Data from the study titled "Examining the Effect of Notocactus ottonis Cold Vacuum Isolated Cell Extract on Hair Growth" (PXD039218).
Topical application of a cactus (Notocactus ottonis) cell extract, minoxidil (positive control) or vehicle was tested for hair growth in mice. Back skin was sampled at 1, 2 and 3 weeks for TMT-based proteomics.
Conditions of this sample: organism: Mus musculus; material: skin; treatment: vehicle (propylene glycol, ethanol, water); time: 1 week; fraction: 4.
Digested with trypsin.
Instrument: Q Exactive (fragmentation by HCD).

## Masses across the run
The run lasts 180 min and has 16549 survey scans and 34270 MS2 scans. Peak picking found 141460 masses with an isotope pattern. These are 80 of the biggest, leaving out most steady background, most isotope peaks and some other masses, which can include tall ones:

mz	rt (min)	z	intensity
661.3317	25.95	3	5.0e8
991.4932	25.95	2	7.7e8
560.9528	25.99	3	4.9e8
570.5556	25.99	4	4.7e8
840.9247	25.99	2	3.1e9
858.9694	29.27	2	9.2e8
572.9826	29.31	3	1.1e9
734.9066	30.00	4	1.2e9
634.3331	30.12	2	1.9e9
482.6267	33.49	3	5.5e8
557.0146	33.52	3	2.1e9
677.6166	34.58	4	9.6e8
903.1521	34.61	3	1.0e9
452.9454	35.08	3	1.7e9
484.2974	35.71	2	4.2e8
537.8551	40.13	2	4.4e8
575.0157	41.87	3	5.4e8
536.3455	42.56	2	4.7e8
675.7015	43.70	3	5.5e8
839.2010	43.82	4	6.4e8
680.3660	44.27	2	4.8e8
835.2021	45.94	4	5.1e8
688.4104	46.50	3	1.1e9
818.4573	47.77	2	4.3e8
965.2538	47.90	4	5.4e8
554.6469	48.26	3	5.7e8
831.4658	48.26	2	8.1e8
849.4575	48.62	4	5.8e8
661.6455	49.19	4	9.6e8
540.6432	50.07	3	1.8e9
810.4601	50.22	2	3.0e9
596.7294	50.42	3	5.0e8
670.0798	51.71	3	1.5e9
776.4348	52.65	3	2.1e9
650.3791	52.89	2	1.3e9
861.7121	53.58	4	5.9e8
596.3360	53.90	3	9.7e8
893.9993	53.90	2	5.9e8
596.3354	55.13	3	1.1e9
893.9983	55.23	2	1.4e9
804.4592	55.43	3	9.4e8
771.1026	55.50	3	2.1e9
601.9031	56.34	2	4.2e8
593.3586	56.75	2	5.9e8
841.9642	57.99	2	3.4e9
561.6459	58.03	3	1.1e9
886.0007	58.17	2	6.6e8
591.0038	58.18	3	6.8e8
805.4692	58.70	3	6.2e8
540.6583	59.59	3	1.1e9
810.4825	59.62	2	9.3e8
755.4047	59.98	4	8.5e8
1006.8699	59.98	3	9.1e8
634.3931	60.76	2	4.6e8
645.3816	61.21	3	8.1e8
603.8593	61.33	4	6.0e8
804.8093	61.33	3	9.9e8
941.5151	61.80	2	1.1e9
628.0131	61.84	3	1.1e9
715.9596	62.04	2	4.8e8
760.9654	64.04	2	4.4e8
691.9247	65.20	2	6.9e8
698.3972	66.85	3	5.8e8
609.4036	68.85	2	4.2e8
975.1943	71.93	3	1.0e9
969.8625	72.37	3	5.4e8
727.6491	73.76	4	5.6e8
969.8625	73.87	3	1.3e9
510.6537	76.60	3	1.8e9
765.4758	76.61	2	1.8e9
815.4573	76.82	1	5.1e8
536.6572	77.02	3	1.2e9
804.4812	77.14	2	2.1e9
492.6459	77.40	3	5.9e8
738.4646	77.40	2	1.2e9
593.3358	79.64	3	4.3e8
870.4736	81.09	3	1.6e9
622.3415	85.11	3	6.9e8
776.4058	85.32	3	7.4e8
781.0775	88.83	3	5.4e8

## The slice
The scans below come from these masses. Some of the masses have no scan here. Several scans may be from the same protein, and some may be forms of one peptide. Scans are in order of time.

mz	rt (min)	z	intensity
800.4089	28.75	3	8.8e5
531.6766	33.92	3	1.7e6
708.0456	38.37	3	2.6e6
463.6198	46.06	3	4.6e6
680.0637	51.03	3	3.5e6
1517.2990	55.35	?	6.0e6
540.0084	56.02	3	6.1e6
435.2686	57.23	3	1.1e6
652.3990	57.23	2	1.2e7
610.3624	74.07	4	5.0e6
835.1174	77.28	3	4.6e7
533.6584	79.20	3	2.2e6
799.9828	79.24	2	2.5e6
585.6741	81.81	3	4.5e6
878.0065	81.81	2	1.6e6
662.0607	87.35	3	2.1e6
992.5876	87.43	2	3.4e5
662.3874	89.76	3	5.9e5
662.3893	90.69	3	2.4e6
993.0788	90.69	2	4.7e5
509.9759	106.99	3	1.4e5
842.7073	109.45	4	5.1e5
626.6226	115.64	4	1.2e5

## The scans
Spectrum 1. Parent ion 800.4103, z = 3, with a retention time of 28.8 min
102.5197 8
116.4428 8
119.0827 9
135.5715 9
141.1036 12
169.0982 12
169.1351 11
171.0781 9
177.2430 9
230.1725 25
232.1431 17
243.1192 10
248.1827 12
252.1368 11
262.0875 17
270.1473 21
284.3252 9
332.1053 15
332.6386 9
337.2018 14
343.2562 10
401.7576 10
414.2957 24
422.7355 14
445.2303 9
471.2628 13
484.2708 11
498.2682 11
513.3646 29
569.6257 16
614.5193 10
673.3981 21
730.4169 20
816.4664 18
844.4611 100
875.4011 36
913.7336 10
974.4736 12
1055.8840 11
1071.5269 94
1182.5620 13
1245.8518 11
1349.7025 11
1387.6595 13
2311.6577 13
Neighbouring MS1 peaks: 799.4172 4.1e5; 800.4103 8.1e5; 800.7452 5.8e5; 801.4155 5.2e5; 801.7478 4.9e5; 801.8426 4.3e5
Labelled peaks: 875.4011 -> y8, 974.4736 -> y9 +V, 1071.5269 -> y10 +P, 1387.6595 -> y13 +TSQ, 343.2562 -> b1 +(+229.16)-L, 414.2957 -> b2 +A, 513.3646 -> b3 +V, 673.3981 -> b4 +C(+57.02), 730.4169 -> b5 +G, 844.4611 -> b6 +N, 1182.5620 -> y11-NH3, 816.4664 -> a6, 141.1036 -> PA-CO internal, 169.0982 -> PA internal, 252.1368 -> PAT-H2O internal, 270.1473 -> PAT internal, 332.1053 -> C(+57.02)GN internal, 230.1725 -> tag ion
Sequence: (+229.16)-LAVC(+57.02)GNPATSQPVTSSNHSSR (99%)

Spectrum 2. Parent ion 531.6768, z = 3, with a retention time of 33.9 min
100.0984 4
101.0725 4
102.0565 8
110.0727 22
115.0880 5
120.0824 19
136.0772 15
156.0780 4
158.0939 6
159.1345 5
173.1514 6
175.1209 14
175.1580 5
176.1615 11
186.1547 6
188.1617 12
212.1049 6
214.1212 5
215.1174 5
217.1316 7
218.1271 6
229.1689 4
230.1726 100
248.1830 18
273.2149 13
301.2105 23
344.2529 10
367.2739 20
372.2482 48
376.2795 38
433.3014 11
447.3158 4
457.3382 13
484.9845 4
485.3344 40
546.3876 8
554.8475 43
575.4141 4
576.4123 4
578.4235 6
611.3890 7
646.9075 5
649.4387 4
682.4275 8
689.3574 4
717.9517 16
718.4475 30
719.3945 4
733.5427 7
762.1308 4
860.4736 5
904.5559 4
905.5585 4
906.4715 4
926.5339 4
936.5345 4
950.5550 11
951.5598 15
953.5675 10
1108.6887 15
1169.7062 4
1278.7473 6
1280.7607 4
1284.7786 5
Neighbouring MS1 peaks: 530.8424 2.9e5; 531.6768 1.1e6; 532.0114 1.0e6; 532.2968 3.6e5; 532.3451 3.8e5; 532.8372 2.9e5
Labelled peaks: 376.2795 -> y1 +K(+229.16), 733.5427 -> y2 +K(+229.16), 367.2739 -> y2^2, 1108.6887 -> y5 +PYD, 554.8475 -> y5^2, 611.3890 -> y6^2 +I, 646.9075 -> y7^2 +A, 301.2105 -> b1 +(+229.16)-A, 372.2482 -> b2 +A, 485.3344 -> b3 +I, 860.4736 -> b6 +PYD, 273.2149 -> a1, 344.2529 -> a2, 457.3382 -> a3, 136.0772 -> imm. Y, 230.1726 -> tag ion
Sequence: (+229.16)-AAIPYDK(+229.16)K(+229.16) (98%)

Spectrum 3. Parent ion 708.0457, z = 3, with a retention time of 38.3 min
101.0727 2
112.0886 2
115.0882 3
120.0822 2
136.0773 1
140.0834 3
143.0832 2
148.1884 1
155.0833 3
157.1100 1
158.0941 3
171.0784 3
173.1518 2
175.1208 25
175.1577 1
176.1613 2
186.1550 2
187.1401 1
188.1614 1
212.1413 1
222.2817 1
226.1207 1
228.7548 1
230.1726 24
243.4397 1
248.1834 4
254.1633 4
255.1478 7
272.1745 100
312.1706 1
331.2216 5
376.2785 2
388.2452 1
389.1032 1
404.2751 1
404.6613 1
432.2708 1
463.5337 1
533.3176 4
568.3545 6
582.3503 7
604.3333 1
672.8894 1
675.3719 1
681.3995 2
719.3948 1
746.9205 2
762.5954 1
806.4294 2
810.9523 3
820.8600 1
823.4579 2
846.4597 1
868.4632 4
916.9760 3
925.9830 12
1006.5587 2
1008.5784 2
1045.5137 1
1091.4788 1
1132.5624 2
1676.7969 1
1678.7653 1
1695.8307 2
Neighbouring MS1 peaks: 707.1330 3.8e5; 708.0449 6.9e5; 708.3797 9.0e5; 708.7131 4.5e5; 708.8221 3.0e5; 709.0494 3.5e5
Labelled peaks: 175.1208 -> y1 +R, 272.1745 -> y2 +P, 331.2216 -> b1 +(+229.16)-T, 432.2708 -> b2 +T, 533.3176 -> b3 +T, 719.3948 -> b4 +W, 806.4294 -> b5 +S, 582.3503 -> b6^2 +K(+229.16), 681.3995 -> b8^2 +PT, 746.9205 -> b9^2 +M, 810.9523 -> b10^2 +Q, 868.4632 -> b11^2 +D, 925.9830 -> b12^2 +D, 157.1100 -> y1-H2O, 158.0941 -> y1-NH3, 254.1633 -> y2-H2O, 255.1478 -> y2-NH3, 672.8894 -> b8-NH3^2, 916.9760 -> b12-H2O^2, 404.2751 -> a2, 101.0727 -> imm. Q, 112.0886 -> imm. R-NH3, 230.1726 -> tag ion
Sequence: (+229.16)-TTTWSK(+229.16)PTMQDDPR (99%)

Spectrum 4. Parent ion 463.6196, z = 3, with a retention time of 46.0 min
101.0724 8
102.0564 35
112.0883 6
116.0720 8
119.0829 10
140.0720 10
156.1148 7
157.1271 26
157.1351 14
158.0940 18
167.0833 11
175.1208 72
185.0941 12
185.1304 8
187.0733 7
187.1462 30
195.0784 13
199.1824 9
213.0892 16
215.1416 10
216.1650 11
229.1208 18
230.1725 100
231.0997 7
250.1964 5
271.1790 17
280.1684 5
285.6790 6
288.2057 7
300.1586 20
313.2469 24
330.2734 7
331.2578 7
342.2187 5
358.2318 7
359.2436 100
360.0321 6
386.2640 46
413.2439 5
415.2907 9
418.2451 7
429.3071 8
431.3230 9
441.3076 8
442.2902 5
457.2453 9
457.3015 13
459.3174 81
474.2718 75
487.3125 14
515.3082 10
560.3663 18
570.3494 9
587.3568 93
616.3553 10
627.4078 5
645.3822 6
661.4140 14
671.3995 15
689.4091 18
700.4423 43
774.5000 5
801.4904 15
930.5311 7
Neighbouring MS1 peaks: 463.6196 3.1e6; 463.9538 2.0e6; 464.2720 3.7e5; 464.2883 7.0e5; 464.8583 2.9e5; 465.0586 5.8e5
Labelled peaks: 175.1208 -> y1 +R, 288.2057 -> y2 +I, 359.2436 -> y3 +A, 474.2718 -> y4 +D, 587.3568 -> y5 +L, 700.4423 -> y6 +L, 801.4904 -> y7 +T, 930.5311 -> y8 +E, 459.3174 -> b2 +TK(+229.16), 689.4091 -> b4 +ET, 158.0940 -> y1-NH3, 271.1790 -> y2-NH3, 342.2187 -> y3-NH3, 457.2453 -> y4-NH3, 441.3076 -> b2-H2O, 442.2902 -> b2-NH3, 570.3494 -> b3-H2O, 285.6790 -> b3-H2O^2, 671.3995 -> b4-H2O, 431.3230 -> a2, 560.3663 -> a3, 661.4140 -> a4, 157.1351 -> AI-CO internal, 185.1304 -> AI internal, 187.0733 -> DA internal, 187.1462 -> TL-CO internal, 213.0892 -> ET-H2O internal, 215.1416 -> TL internal, 229.1208 -> LD internal, 231.0997 -> ET internal, 300.1586 -> LDA internal, 413.2439 -> LLDA internal, 487.3125 -> K(+229.16)E internal, 102.0564 -> imm. E, 112.0883 -> imm. R-NH3, 230.1725 -> tag ion
Sequence: TK(+229.16)ETLLDAIR (99%)

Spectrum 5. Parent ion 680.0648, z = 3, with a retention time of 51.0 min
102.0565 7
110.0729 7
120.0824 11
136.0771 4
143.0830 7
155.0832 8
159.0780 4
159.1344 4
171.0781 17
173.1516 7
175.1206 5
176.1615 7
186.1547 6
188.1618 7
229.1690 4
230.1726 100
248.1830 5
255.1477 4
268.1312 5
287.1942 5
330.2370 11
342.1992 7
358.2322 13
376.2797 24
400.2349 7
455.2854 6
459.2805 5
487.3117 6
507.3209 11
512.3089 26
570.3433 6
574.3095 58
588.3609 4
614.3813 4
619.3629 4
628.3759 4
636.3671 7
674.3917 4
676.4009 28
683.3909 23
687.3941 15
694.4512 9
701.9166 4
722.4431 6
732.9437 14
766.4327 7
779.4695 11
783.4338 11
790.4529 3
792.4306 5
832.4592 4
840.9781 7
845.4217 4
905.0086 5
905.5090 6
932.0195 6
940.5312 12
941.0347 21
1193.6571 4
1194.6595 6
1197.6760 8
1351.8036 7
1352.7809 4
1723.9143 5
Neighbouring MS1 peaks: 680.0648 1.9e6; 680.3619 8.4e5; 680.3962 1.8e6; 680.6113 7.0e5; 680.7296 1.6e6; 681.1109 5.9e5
Labelled peaks: 376.2797 -> y1 +K(+229.16), 507.3209 -> y2 +M, 636.3671 -> y3 +E, 783.4338 -> y4 +F, 1351.8036 -> y7 +PNK(+229.16), 676.4009 -> y7^2, 732.9437 -> y8^2 +I, 790.4529 -> y9^2 +D, 840.9781 -> y10^2 +T, 358.2322 -> b1 +(+229.16)-Q, 459.2805 -> b2 +T, 574.3095 -> b3 +D, 687.3941 -> b4 +I, 628.3759 -> b7^2 +PNK(+229.16), 701.9166 -> b8^2 +F, 766.4327 -> b9^2 +E, 330.2370 -> a1, 674.3917 -> precursor-NH3^3, 102.0565 -> imm. E, 120.0824 -> imm. F, 230.1726 -> tag ion
Sequence: (+229.16)-QTDIPNK(+229.16)FEMK(+229.16) (99%)

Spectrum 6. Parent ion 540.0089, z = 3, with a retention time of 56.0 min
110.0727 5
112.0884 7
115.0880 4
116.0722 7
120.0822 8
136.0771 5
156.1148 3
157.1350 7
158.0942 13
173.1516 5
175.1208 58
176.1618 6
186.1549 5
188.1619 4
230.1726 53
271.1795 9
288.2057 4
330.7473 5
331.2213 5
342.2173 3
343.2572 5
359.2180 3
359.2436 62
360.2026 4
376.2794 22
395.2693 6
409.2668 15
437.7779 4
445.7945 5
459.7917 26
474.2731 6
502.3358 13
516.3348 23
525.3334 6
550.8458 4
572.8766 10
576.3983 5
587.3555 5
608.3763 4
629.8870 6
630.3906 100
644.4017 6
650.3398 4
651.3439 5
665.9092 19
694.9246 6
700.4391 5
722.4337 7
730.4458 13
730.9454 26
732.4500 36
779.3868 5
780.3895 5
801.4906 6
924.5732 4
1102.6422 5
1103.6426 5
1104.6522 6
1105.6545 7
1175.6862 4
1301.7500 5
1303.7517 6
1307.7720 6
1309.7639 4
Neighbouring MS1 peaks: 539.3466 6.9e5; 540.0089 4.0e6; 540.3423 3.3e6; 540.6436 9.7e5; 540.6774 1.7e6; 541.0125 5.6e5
Compared with scan 4, this peptide measures about 229.17 Da heavier. Recurring here: that scan's y1, y2, y3, y4, y5, y6 and y7.
Labelled peaks: 175.1208 -> y1 +R, 288.2057 -> y2 +I, 359.2436 -> y3 +A, 474.2731 -> y4 +D, 587.3555 -> y5 +L, 700.4391 -> y6 +L, 801.4906 -> y7 +T, 644.4017 -> y9^2 +K(+229.16)E, 331.2213 -> b1 +(+229.16)-T, 409.2668 -> b3^2 +K(+229.16)E, 459.7917 -> b4^2 +T, 516.3348 -> b5^2 +L, 572.8766 -> b6^2 +L, 630.3906 -> b7^2 +D, 665.9092 -> b8^2 +A, 158.0942 -> y1-NH3, 271.1795 -> y2-NH3, 342.2173 -> y3-NH3, 112.0884 -> imm. R-NH3, 230.1726 -> tag ion
Sequence: (+229.16)-TK(+229.16)ETLLDAIR (99%)

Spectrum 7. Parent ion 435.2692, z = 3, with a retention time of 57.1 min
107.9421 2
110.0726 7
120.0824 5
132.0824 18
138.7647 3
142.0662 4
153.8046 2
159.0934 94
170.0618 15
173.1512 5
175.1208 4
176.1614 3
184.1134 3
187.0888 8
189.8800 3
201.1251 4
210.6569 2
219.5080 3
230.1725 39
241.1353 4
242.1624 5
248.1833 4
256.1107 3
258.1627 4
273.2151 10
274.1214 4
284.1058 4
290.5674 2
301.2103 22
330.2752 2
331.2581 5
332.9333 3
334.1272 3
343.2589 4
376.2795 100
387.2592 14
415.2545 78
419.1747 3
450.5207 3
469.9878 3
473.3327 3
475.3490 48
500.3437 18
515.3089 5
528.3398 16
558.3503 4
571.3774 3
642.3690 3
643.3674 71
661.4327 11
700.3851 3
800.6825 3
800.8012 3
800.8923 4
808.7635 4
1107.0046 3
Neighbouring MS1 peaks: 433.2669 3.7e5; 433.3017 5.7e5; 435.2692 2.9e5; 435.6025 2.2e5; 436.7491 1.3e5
Labelled peaks: 376.2795 -> y1 +K(+229.16), 475.3490 -> y2 +V, 661.4327 -> y3 +W, 301.2103 -> b1 +(+229.16)-A, 415.2545 -> b2 +N, 528.3398 -> b3 +I, 643.3674 -> b4 +D, 273.2151 -> a1, 387.2592 -> a2, 500.3437 -> a3, 159.0934 -> imm. W, 230.1725 -> tag ion
Sequence: (+229.16)-ANIDWVK(+229.16) (99%)

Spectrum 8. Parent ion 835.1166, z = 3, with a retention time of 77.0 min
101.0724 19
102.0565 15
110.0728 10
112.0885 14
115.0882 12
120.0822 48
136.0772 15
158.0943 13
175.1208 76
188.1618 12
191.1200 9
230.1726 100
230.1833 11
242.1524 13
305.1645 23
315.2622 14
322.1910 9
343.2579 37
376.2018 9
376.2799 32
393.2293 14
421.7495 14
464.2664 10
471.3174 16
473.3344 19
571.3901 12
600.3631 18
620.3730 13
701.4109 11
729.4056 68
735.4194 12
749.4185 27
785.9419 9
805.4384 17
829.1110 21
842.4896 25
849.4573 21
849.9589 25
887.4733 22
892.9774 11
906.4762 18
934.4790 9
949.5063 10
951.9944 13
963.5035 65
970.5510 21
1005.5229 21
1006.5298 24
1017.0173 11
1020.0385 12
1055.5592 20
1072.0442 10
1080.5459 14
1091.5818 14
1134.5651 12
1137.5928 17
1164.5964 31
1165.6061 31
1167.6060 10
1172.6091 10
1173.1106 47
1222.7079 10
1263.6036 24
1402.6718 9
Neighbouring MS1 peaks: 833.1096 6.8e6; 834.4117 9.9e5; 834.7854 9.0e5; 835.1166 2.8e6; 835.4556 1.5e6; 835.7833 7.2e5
Labelled peaks: no assignments
Sequence: none found

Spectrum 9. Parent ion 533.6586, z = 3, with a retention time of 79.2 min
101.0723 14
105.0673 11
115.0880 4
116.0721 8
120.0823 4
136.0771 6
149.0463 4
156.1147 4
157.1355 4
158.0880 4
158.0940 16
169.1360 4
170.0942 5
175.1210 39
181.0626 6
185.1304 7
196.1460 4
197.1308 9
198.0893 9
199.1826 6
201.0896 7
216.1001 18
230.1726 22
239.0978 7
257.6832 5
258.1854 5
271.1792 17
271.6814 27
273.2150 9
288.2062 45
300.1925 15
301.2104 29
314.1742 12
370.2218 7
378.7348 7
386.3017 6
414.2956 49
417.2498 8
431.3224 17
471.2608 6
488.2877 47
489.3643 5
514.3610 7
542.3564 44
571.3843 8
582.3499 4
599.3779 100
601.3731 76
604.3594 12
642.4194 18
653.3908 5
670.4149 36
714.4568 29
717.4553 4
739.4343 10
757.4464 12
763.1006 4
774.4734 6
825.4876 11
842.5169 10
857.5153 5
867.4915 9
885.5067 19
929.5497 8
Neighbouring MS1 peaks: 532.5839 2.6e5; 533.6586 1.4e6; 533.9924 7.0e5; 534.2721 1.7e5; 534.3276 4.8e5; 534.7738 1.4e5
Labelled peaks: 175.1210 -> y1 +R, 288.2062 -> y2 +I, 417.2498 -> y3 +E, 488.2877 -> y4 +A, 601.3731 -> y5 +I, 714.4568 -> y6 +I, 842.5169 -> y7 +Q, 929.5497 -> y8 +S, 301.2104 -> b1 +(+229.16)-A, 414.2956 -> b2 +L, 542.3564 -> b3 +Q, 599.3779 -> b4 +G, 670.4149 -> b5 +A, 757.4464 -> b6 +S, 885.5067 -> b7 +Q, 158.0940 -> y1-NH3, 271.1792 -> y2-NH3, 471.2608 -> y4-NH3, 825.4876 -> y7-NH3, 582.3499 -> b4-NH3, 653.3908 -> b5-NH3, 739.4343 -> b6-H2O, 867.4915 -> b7-H2O, 273.2150 -> a1, 386.3017 -> a2, 514.3610 -> a3, 571.3843 -> a4, 642.4194 -> a5, 857.5153 -> a7, 157.1355 -> IA-CO internal, 185.1304 -> IA internal, 198.0893 -> SQ-H2O internal, 201.0896 -> AE internal, 216.1001 -> SQ internal, 314.1742 -> IAE internal, 101.0723 -> imm. Q, 230.1726 -> tag ion
Sequence: (+229.16)-ALQGASQIIAEIR (99%)

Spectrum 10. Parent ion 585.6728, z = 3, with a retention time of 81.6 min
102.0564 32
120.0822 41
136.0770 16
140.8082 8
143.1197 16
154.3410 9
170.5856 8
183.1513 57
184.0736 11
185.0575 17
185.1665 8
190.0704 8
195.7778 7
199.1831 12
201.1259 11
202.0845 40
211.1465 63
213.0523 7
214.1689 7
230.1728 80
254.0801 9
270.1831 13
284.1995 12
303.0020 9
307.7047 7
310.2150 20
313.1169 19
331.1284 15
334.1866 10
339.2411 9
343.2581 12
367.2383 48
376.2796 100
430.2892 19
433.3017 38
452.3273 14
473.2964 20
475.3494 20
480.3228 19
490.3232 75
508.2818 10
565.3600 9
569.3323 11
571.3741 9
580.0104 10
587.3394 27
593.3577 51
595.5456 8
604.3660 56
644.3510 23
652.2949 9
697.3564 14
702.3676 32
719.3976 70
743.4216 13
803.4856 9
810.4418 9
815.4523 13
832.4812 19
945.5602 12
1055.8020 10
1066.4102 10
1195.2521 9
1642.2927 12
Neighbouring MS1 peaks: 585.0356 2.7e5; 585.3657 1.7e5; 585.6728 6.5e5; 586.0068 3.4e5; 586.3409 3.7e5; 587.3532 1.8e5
Labelled peaks: 376.2796 -> y1 +K(+229.16), 433.3017 -> y2 +G, 490.3232 -> y3 +G, 604.3660 -> y4 +N, 719.3976 -> y5 +D, 832.4812 -> y6 +L, 945.5602 -> y7 +I, 202.0845 -> b2 +NS, 331.1284 -> b3 +E, 697.3564 -> b7, 810.4418 -> b8 +I, 473.2964 -> y3-NH3, 587.3394 -> y4-NH3, 702.3676 -> y5-NH3, 815.4523 -> y6-NH3, 184.0736 -> b2-H2O, 185.0575 -> b2-NH3, 313.1169 -> b3-H2O, 183.1513 -> PL-CO internal, 211.1465 -> PL internal, 270.1831 -> LVG internal, 284.1995 -> GII internal, 310.2150 -> PLV internal, 367.2383 -> PLVG internal, 480.3228 -> PLVGI internal, 102.0564 -> imm. E, 230.1728 -> tag ion
Sequence: NSEPLVGIILDNGGK(+229.16) (99%)

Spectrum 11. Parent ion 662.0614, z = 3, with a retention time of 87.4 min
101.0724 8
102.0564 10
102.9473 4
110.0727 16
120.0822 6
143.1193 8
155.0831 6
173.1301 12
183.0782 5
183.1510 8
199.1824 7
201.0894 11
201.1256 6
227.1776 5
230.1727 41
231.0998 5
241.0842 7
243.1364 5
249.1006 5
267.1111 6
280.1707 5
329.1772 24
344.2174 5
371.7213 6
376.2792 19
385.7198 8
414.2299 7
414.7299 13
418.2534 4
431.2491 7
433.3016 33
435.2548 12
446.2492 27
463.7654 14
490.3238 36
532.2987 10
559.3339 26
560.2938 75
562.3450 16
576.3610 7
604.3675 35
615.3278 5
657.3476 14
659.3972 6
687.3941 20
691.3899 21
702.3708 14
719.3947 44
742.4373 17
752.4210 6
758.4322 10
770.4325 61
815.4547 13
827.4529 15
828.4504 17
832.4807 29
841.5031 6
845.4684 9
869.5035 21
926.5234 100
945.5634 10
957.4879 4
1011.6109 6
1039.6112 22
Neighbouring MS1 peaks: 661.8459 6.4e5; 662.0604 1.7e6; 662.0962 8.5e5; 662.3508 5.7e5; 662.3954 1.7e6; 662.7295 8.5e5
Relative to scan 10, the neutral mass is about 229.17 Da heavier. Shared peaks include that scan's y1, y2, y3, y4, y5, y6 and y7. Shifted by that mass: that scan's b2 to 431.2491, b3 to 560.2938, b7 to 926.5234, b8 to 1039.6112.
Labelled peaks: 376.2792 -> y1 +K(+229.16), 433.3016 -> y2 +G, 490.3238 -> y3 +G, 604.3675 -> y4 +N, 719.3947 -> y5 +D, 832.4807 -> y6 +L, 945.5634 -> y7 +I, 344.2174 -> b1 +(+229.16)-N, 431.2491 -> b2 +S, 560.2938 -> b3 +E, 657.3476 -> b4 +P, 770.4325 -> b5 +L, 869.5035 -> b6 +V, 926.5234 -> b7 +G, 1039.6112 -> b8 +I, 702.3708 -> y5-NH3, 815.4547 -> y6-NH3, 752.4210 -> b5-H2O, 532.2987 -> a3, 742.4373 -> a5, 841.5031 -> a6, 1011.6109 -> a8, 199.1824 -> II-CO internal, 227.1776 -> II internal, 102.0564 -> imm. E, 230.1727 -> tag ion
Sequence: (+229.16)-NSEPLVGIILDNGGK(+229.16) (99%)

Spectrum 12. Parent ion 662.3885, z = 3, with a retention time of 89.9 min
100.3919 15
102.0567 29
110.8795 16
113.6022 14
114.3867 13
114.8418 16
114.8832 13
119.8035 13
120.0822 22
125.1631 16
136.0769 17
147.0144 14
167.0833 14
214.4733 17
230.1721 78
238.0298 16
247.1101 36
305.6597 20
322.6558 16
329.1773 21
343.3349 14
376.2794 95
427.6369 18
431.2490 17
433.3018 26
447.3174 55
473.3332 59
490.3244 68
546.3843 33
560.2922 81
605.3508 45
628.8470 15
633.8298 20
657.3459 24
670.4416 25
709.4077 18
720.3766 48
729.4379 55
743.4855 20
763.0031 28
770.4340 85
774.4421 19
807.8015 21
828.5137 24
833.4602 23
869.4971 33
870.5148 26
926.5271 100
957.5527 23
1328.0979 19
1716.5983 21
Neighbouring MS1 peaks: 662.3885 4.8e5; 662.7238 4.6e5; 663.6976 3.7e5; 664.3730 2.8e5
Compared with scan 11, the neutral mass is about 0.98 Da heavier. The peaks in common include scan 11's b3, b4, b5, b6, b7, y1, y2 and y3. Shifted by that mass: that scan's y4 to 605.3508, y5 to 720.3766, y6 to 833.4602.
Labelled peaks: 376.2794 -> y1 +K(+229.16), 433.3018 -> y2 +G, 490.3244 -> y3 +G, 605.3508 -> y4 +N(+0.98), 720.3766 -> y5 +D, 833.4602 -> y6 +L, 431.2490 -> b2 +(+229.16)-NS, 560.2922 -> b3 +E, 657.3459 -> b4 +P, 770.4340 -> b5 +L, 869.4971 -> b6 +V, 926.5271 -> b7 +G, 102.0567 -> imm. E, 230.1721 -> tag ion
Sequence: (+229.16)-NSEPLVGIILDN(+0.98)GGK(+229.16) (99%)

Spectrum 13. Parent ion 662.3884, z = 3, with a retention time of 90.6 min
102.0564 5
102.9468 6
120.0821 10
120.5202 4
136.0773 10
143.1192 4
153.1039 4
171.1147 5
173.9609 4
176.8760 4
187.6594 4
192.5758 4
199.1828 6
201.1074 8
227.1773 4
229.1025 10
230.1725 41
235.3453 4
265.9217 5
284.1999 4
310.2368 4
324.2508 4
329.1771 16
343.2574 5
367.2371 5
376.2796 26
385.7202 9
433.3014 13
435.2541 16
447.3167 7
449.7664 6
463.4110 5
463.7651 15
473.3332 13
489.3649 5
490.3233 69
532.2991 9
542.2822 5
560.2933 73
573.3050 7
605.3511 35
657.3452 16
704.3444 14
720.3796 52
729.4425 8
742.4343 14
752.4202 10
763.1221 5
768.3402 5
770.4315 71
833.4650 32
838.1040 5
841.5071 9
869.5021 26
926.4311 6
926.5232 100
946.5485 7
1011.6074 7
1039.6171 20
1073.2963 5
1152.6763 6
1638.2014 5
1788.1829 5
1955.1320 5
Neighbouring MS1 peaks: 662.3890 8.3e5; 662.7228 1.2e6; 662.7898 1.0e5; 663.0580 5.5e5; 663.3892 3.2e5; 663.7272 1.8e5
The same precursor as scan 12. Shared peaks include scan 12's b6, b7, y1, y2, y3, y4, y5 and y6.
Labelled peaks: 376.2796 -> y1 +K(+229.16), 433.3014 -> y2 +G, 490.3233 -> y3 +G, 605.3511 -> y4 +N(+0.98), 720.3796 -> y5 +D, 833.4650 -> y6 +L, 946.5485 -> y7 +I, 560.2933 -> b3 +(+229.16)-NSE, 657.3452 -> b4 +P, 770.4315 -> b5 +L, 869.5021 -> b6 +V, 926.5232 -> b7 +G, 1039.6171 -> b8 +I, 542.2822 -> b3-H2O, 752.4202 -> b5-H2O, 532.2991 -> a3, 742.4343 -> a5, 841.5071 -> a6, 1011.6074 -> a8, 143.1192 -> GI-CO internal, 171.1147 -> GI internal, 199.1828 -> II-CO internal, 227.1773 -> II internal, 284.1999 -> GII internal, 367.2371 -> PLVG internal, 102.0564 -> imm. E, 230.1725 -> tag ion
Sequence: (+229.16)-NSEPLVGIILDN(+0.98)GGK(+229.16) (99%)

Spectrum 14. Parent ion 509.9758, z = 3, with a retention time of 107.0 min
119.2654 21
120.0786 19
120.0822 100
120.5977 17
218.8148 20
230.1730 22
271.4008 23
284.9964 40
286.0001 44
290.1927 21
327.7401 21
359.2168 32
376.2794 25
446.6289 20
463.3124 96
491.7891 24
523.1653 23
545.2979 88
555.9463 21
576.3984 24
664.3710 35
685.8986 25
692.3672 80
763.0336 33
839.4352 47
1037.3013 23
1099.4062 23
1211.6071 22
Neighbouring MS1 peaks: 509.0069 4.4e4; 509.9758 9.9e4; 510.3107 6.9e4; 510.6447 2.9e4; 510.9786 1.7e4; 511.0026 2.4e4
Labelled peaks: 376.2794 -> y1 +K(+229.16), 463.3124 -> y2 +S, 576.3984 -> y3 +I, 359.2168 -> b1 +(+229.16)-E, 545.2979 -> b2 +W, 692.3672 -> b3 +F, 839.4352 -> b4 +F, 664.3710 -> a3, 120.0822 -> imm. F, 230.1730 -> tag ion
Sequence: (+229.16)-EWFFLISK(+229.16) (80%); alternatively (+229.16)-EWFFLLSK(+229.16) (15%)

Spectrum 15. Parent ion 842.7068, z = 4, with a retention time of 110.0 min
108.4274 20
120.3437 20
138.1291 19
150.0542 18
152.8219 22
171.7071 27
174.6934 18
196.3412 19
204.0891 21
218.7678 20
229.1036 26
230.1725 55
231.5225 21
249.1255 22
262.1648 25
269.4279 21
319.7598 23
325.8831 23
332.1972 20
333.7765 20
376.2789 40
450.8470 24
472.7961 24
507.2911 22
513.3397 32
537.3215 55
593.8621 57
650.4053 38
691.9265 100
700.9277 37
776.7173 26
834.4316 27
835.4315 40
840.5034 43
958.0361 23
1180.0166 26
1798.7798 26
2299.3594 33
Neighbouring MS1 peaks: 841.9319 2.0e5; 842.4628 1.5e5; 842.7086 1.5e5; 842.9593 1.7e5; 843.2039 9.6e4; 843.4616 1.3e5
Labelled peaks: 376.2789 -> y1 +K(+229.16), 513.3397 -> y2 +H, 840.5034 -> y5 +PMV, 472.7961 -> b4^2, 537.3215 -> b5^2 +E, 593.8621 -> b6^2 +L, 650.4053 -> b7^2 +I, 700.9277 -> b8^2 +T, 691.9265 -> b8-H2O^2, 230.1725 -> tag ion
Sequence: (+229.16)-K(+229.16)IEDELITFVC(+57.02)ETASATC(+57.02)PMVHK(+229.16) with an M+1 precursor (90%)

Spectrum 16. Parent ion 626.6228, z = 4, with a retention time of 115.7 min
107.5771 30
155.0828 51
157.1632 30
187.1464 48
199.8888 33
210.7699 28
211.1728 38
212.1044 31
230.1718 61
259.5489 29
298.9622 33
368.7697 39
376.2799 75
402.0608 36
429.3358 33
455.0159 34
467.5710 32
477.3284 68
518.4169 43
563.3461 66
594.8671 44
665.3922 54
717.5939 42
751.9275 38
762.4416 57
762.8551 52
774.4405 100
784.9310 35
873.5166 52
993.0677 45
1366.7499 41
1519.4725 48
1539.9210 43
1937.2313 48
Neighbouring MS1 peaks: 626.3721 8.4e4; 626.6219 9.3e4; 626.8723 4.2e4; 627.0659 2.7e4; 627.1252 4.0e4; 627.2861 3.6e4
Labelled peaks: 376.2799 -> y1 +K(+229.16), 477.3284 -> y2 +T, 665.3922 -> y4 +GM, 762.4416 -> y5 +P, 563.3461 -> b3 +(+229.16)-VFS, 774.4405 -> b5 +PN, 873.5166 -> b6 +V, 230.1718 -> tag ion
Sequence: (+229.16)-VFSPNVVNLTLVDLPGMTK(+229.16) with an M+1 precursor (90%)

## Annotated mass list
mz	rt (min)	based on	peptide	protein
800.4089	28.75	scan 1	(+229.16)-LAVC(+57.02)GNPATSQPVTSSNHSSR	Nedd4
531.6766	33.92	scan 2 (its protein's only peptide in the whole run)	(+229.16)-AAIPYDK(+229.16)K(+229.16)	Cd302 (rests on one peptide)
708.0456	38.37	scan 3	(+229.16)-TTTWSK(+229.16)PTMQDDPR	Nedd4
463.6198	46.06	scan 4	TK(+229.16)ETLLDAIR	Col14a1
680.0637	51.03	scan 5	(+229.16)-QTDIPNK(+229.16)FEMK(+229.16)	Nedd4
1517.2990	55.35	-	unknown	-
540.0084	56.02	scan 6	(+229.16)-TK(+229.16)ETLLDAIR	Col14a1
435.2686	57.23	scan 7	(+229.16)-ANIDWVK(+229.16)	Anpep
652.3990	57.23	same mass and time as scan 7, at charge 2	(+229.16)-ANIDWVK(+229.16)	Anpep
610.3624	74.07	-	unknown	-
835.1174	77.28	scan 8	unknown	-
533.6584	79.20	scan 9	(+229.16)-ALQGASQIIAEIR	Dnm1l
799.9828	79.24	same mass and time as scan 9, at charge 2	(+229.16)-ALQGASQIIAEIR	Dnm1l
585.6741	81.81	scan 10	NSEPLVGIILDNGGK(+229.16)	Col14a1
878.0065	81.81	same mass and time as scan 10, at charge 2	NSEPLVGIILDNGGK(+229.16)	Col14a1
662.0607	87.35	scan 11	(+229.16)-NSEPLVGIILDNGGK(+229.16)	Col14a1
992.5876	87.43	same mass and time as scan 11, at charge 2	(+229.16)-NSEPLVGIILDNGGK(+229.16)	Col14a1
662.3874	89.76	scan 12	(+229.16)-NSEPLVGIILDN(+0.98)GGK(+229.16)	Col14a1
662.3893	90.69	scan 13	(+229.16)-NSEPLVGIILDN(+0.98)GGK(+229.16)	Col14a1
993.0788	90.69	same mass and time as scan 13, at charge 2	(+229.16)-NSEPLVGIILDN(+0.98)GGK(+229.16)	Col14a1
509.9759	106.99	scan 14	(+229.16)-EWFFLISK(+229.16) (I or L uncertain)	Nedd4 (or a close relative)
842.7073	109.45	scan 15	(+229.16)-K(+229.16)IEDELITFVC(+57.02)ETASATC(+57.02)PMVHK(+229.16) with an M+1 precursor	Col14a1
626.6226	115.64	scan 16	(+229.16)-VFSPNVVNLTLVDLPGMTK(+229.16) with an M+1 precursor	Dnm1l

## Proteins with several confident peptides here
- Scans 1, 3, 5 and 14: 4 peptides of E3 ubiquitin-protein ligase NEDD4 (Nedd4, P46935, Mus musculus). These scans cover residues 362-382, 430-443, 523-533 and 578-585 of its 887 residues. 1 of the peptides could also come from a close relative.
- Scans 4, 6, 10, 11, 12, 13 and 15: 3 peptides of Collagen alpha-1(XIV) chain (Col14a1, Q80X19, Mus musculus). These scans cover residues 1093-1102, 1201-1223 and 1313-1327 of its 1797 residues.
- Scans 9 and 16: 2 peptides of Dynamin-1-like protein (Dnm1l, Q8K1M6, Mus musculus). These scans cover residues 134-152 and 719-731 of its 736 residues.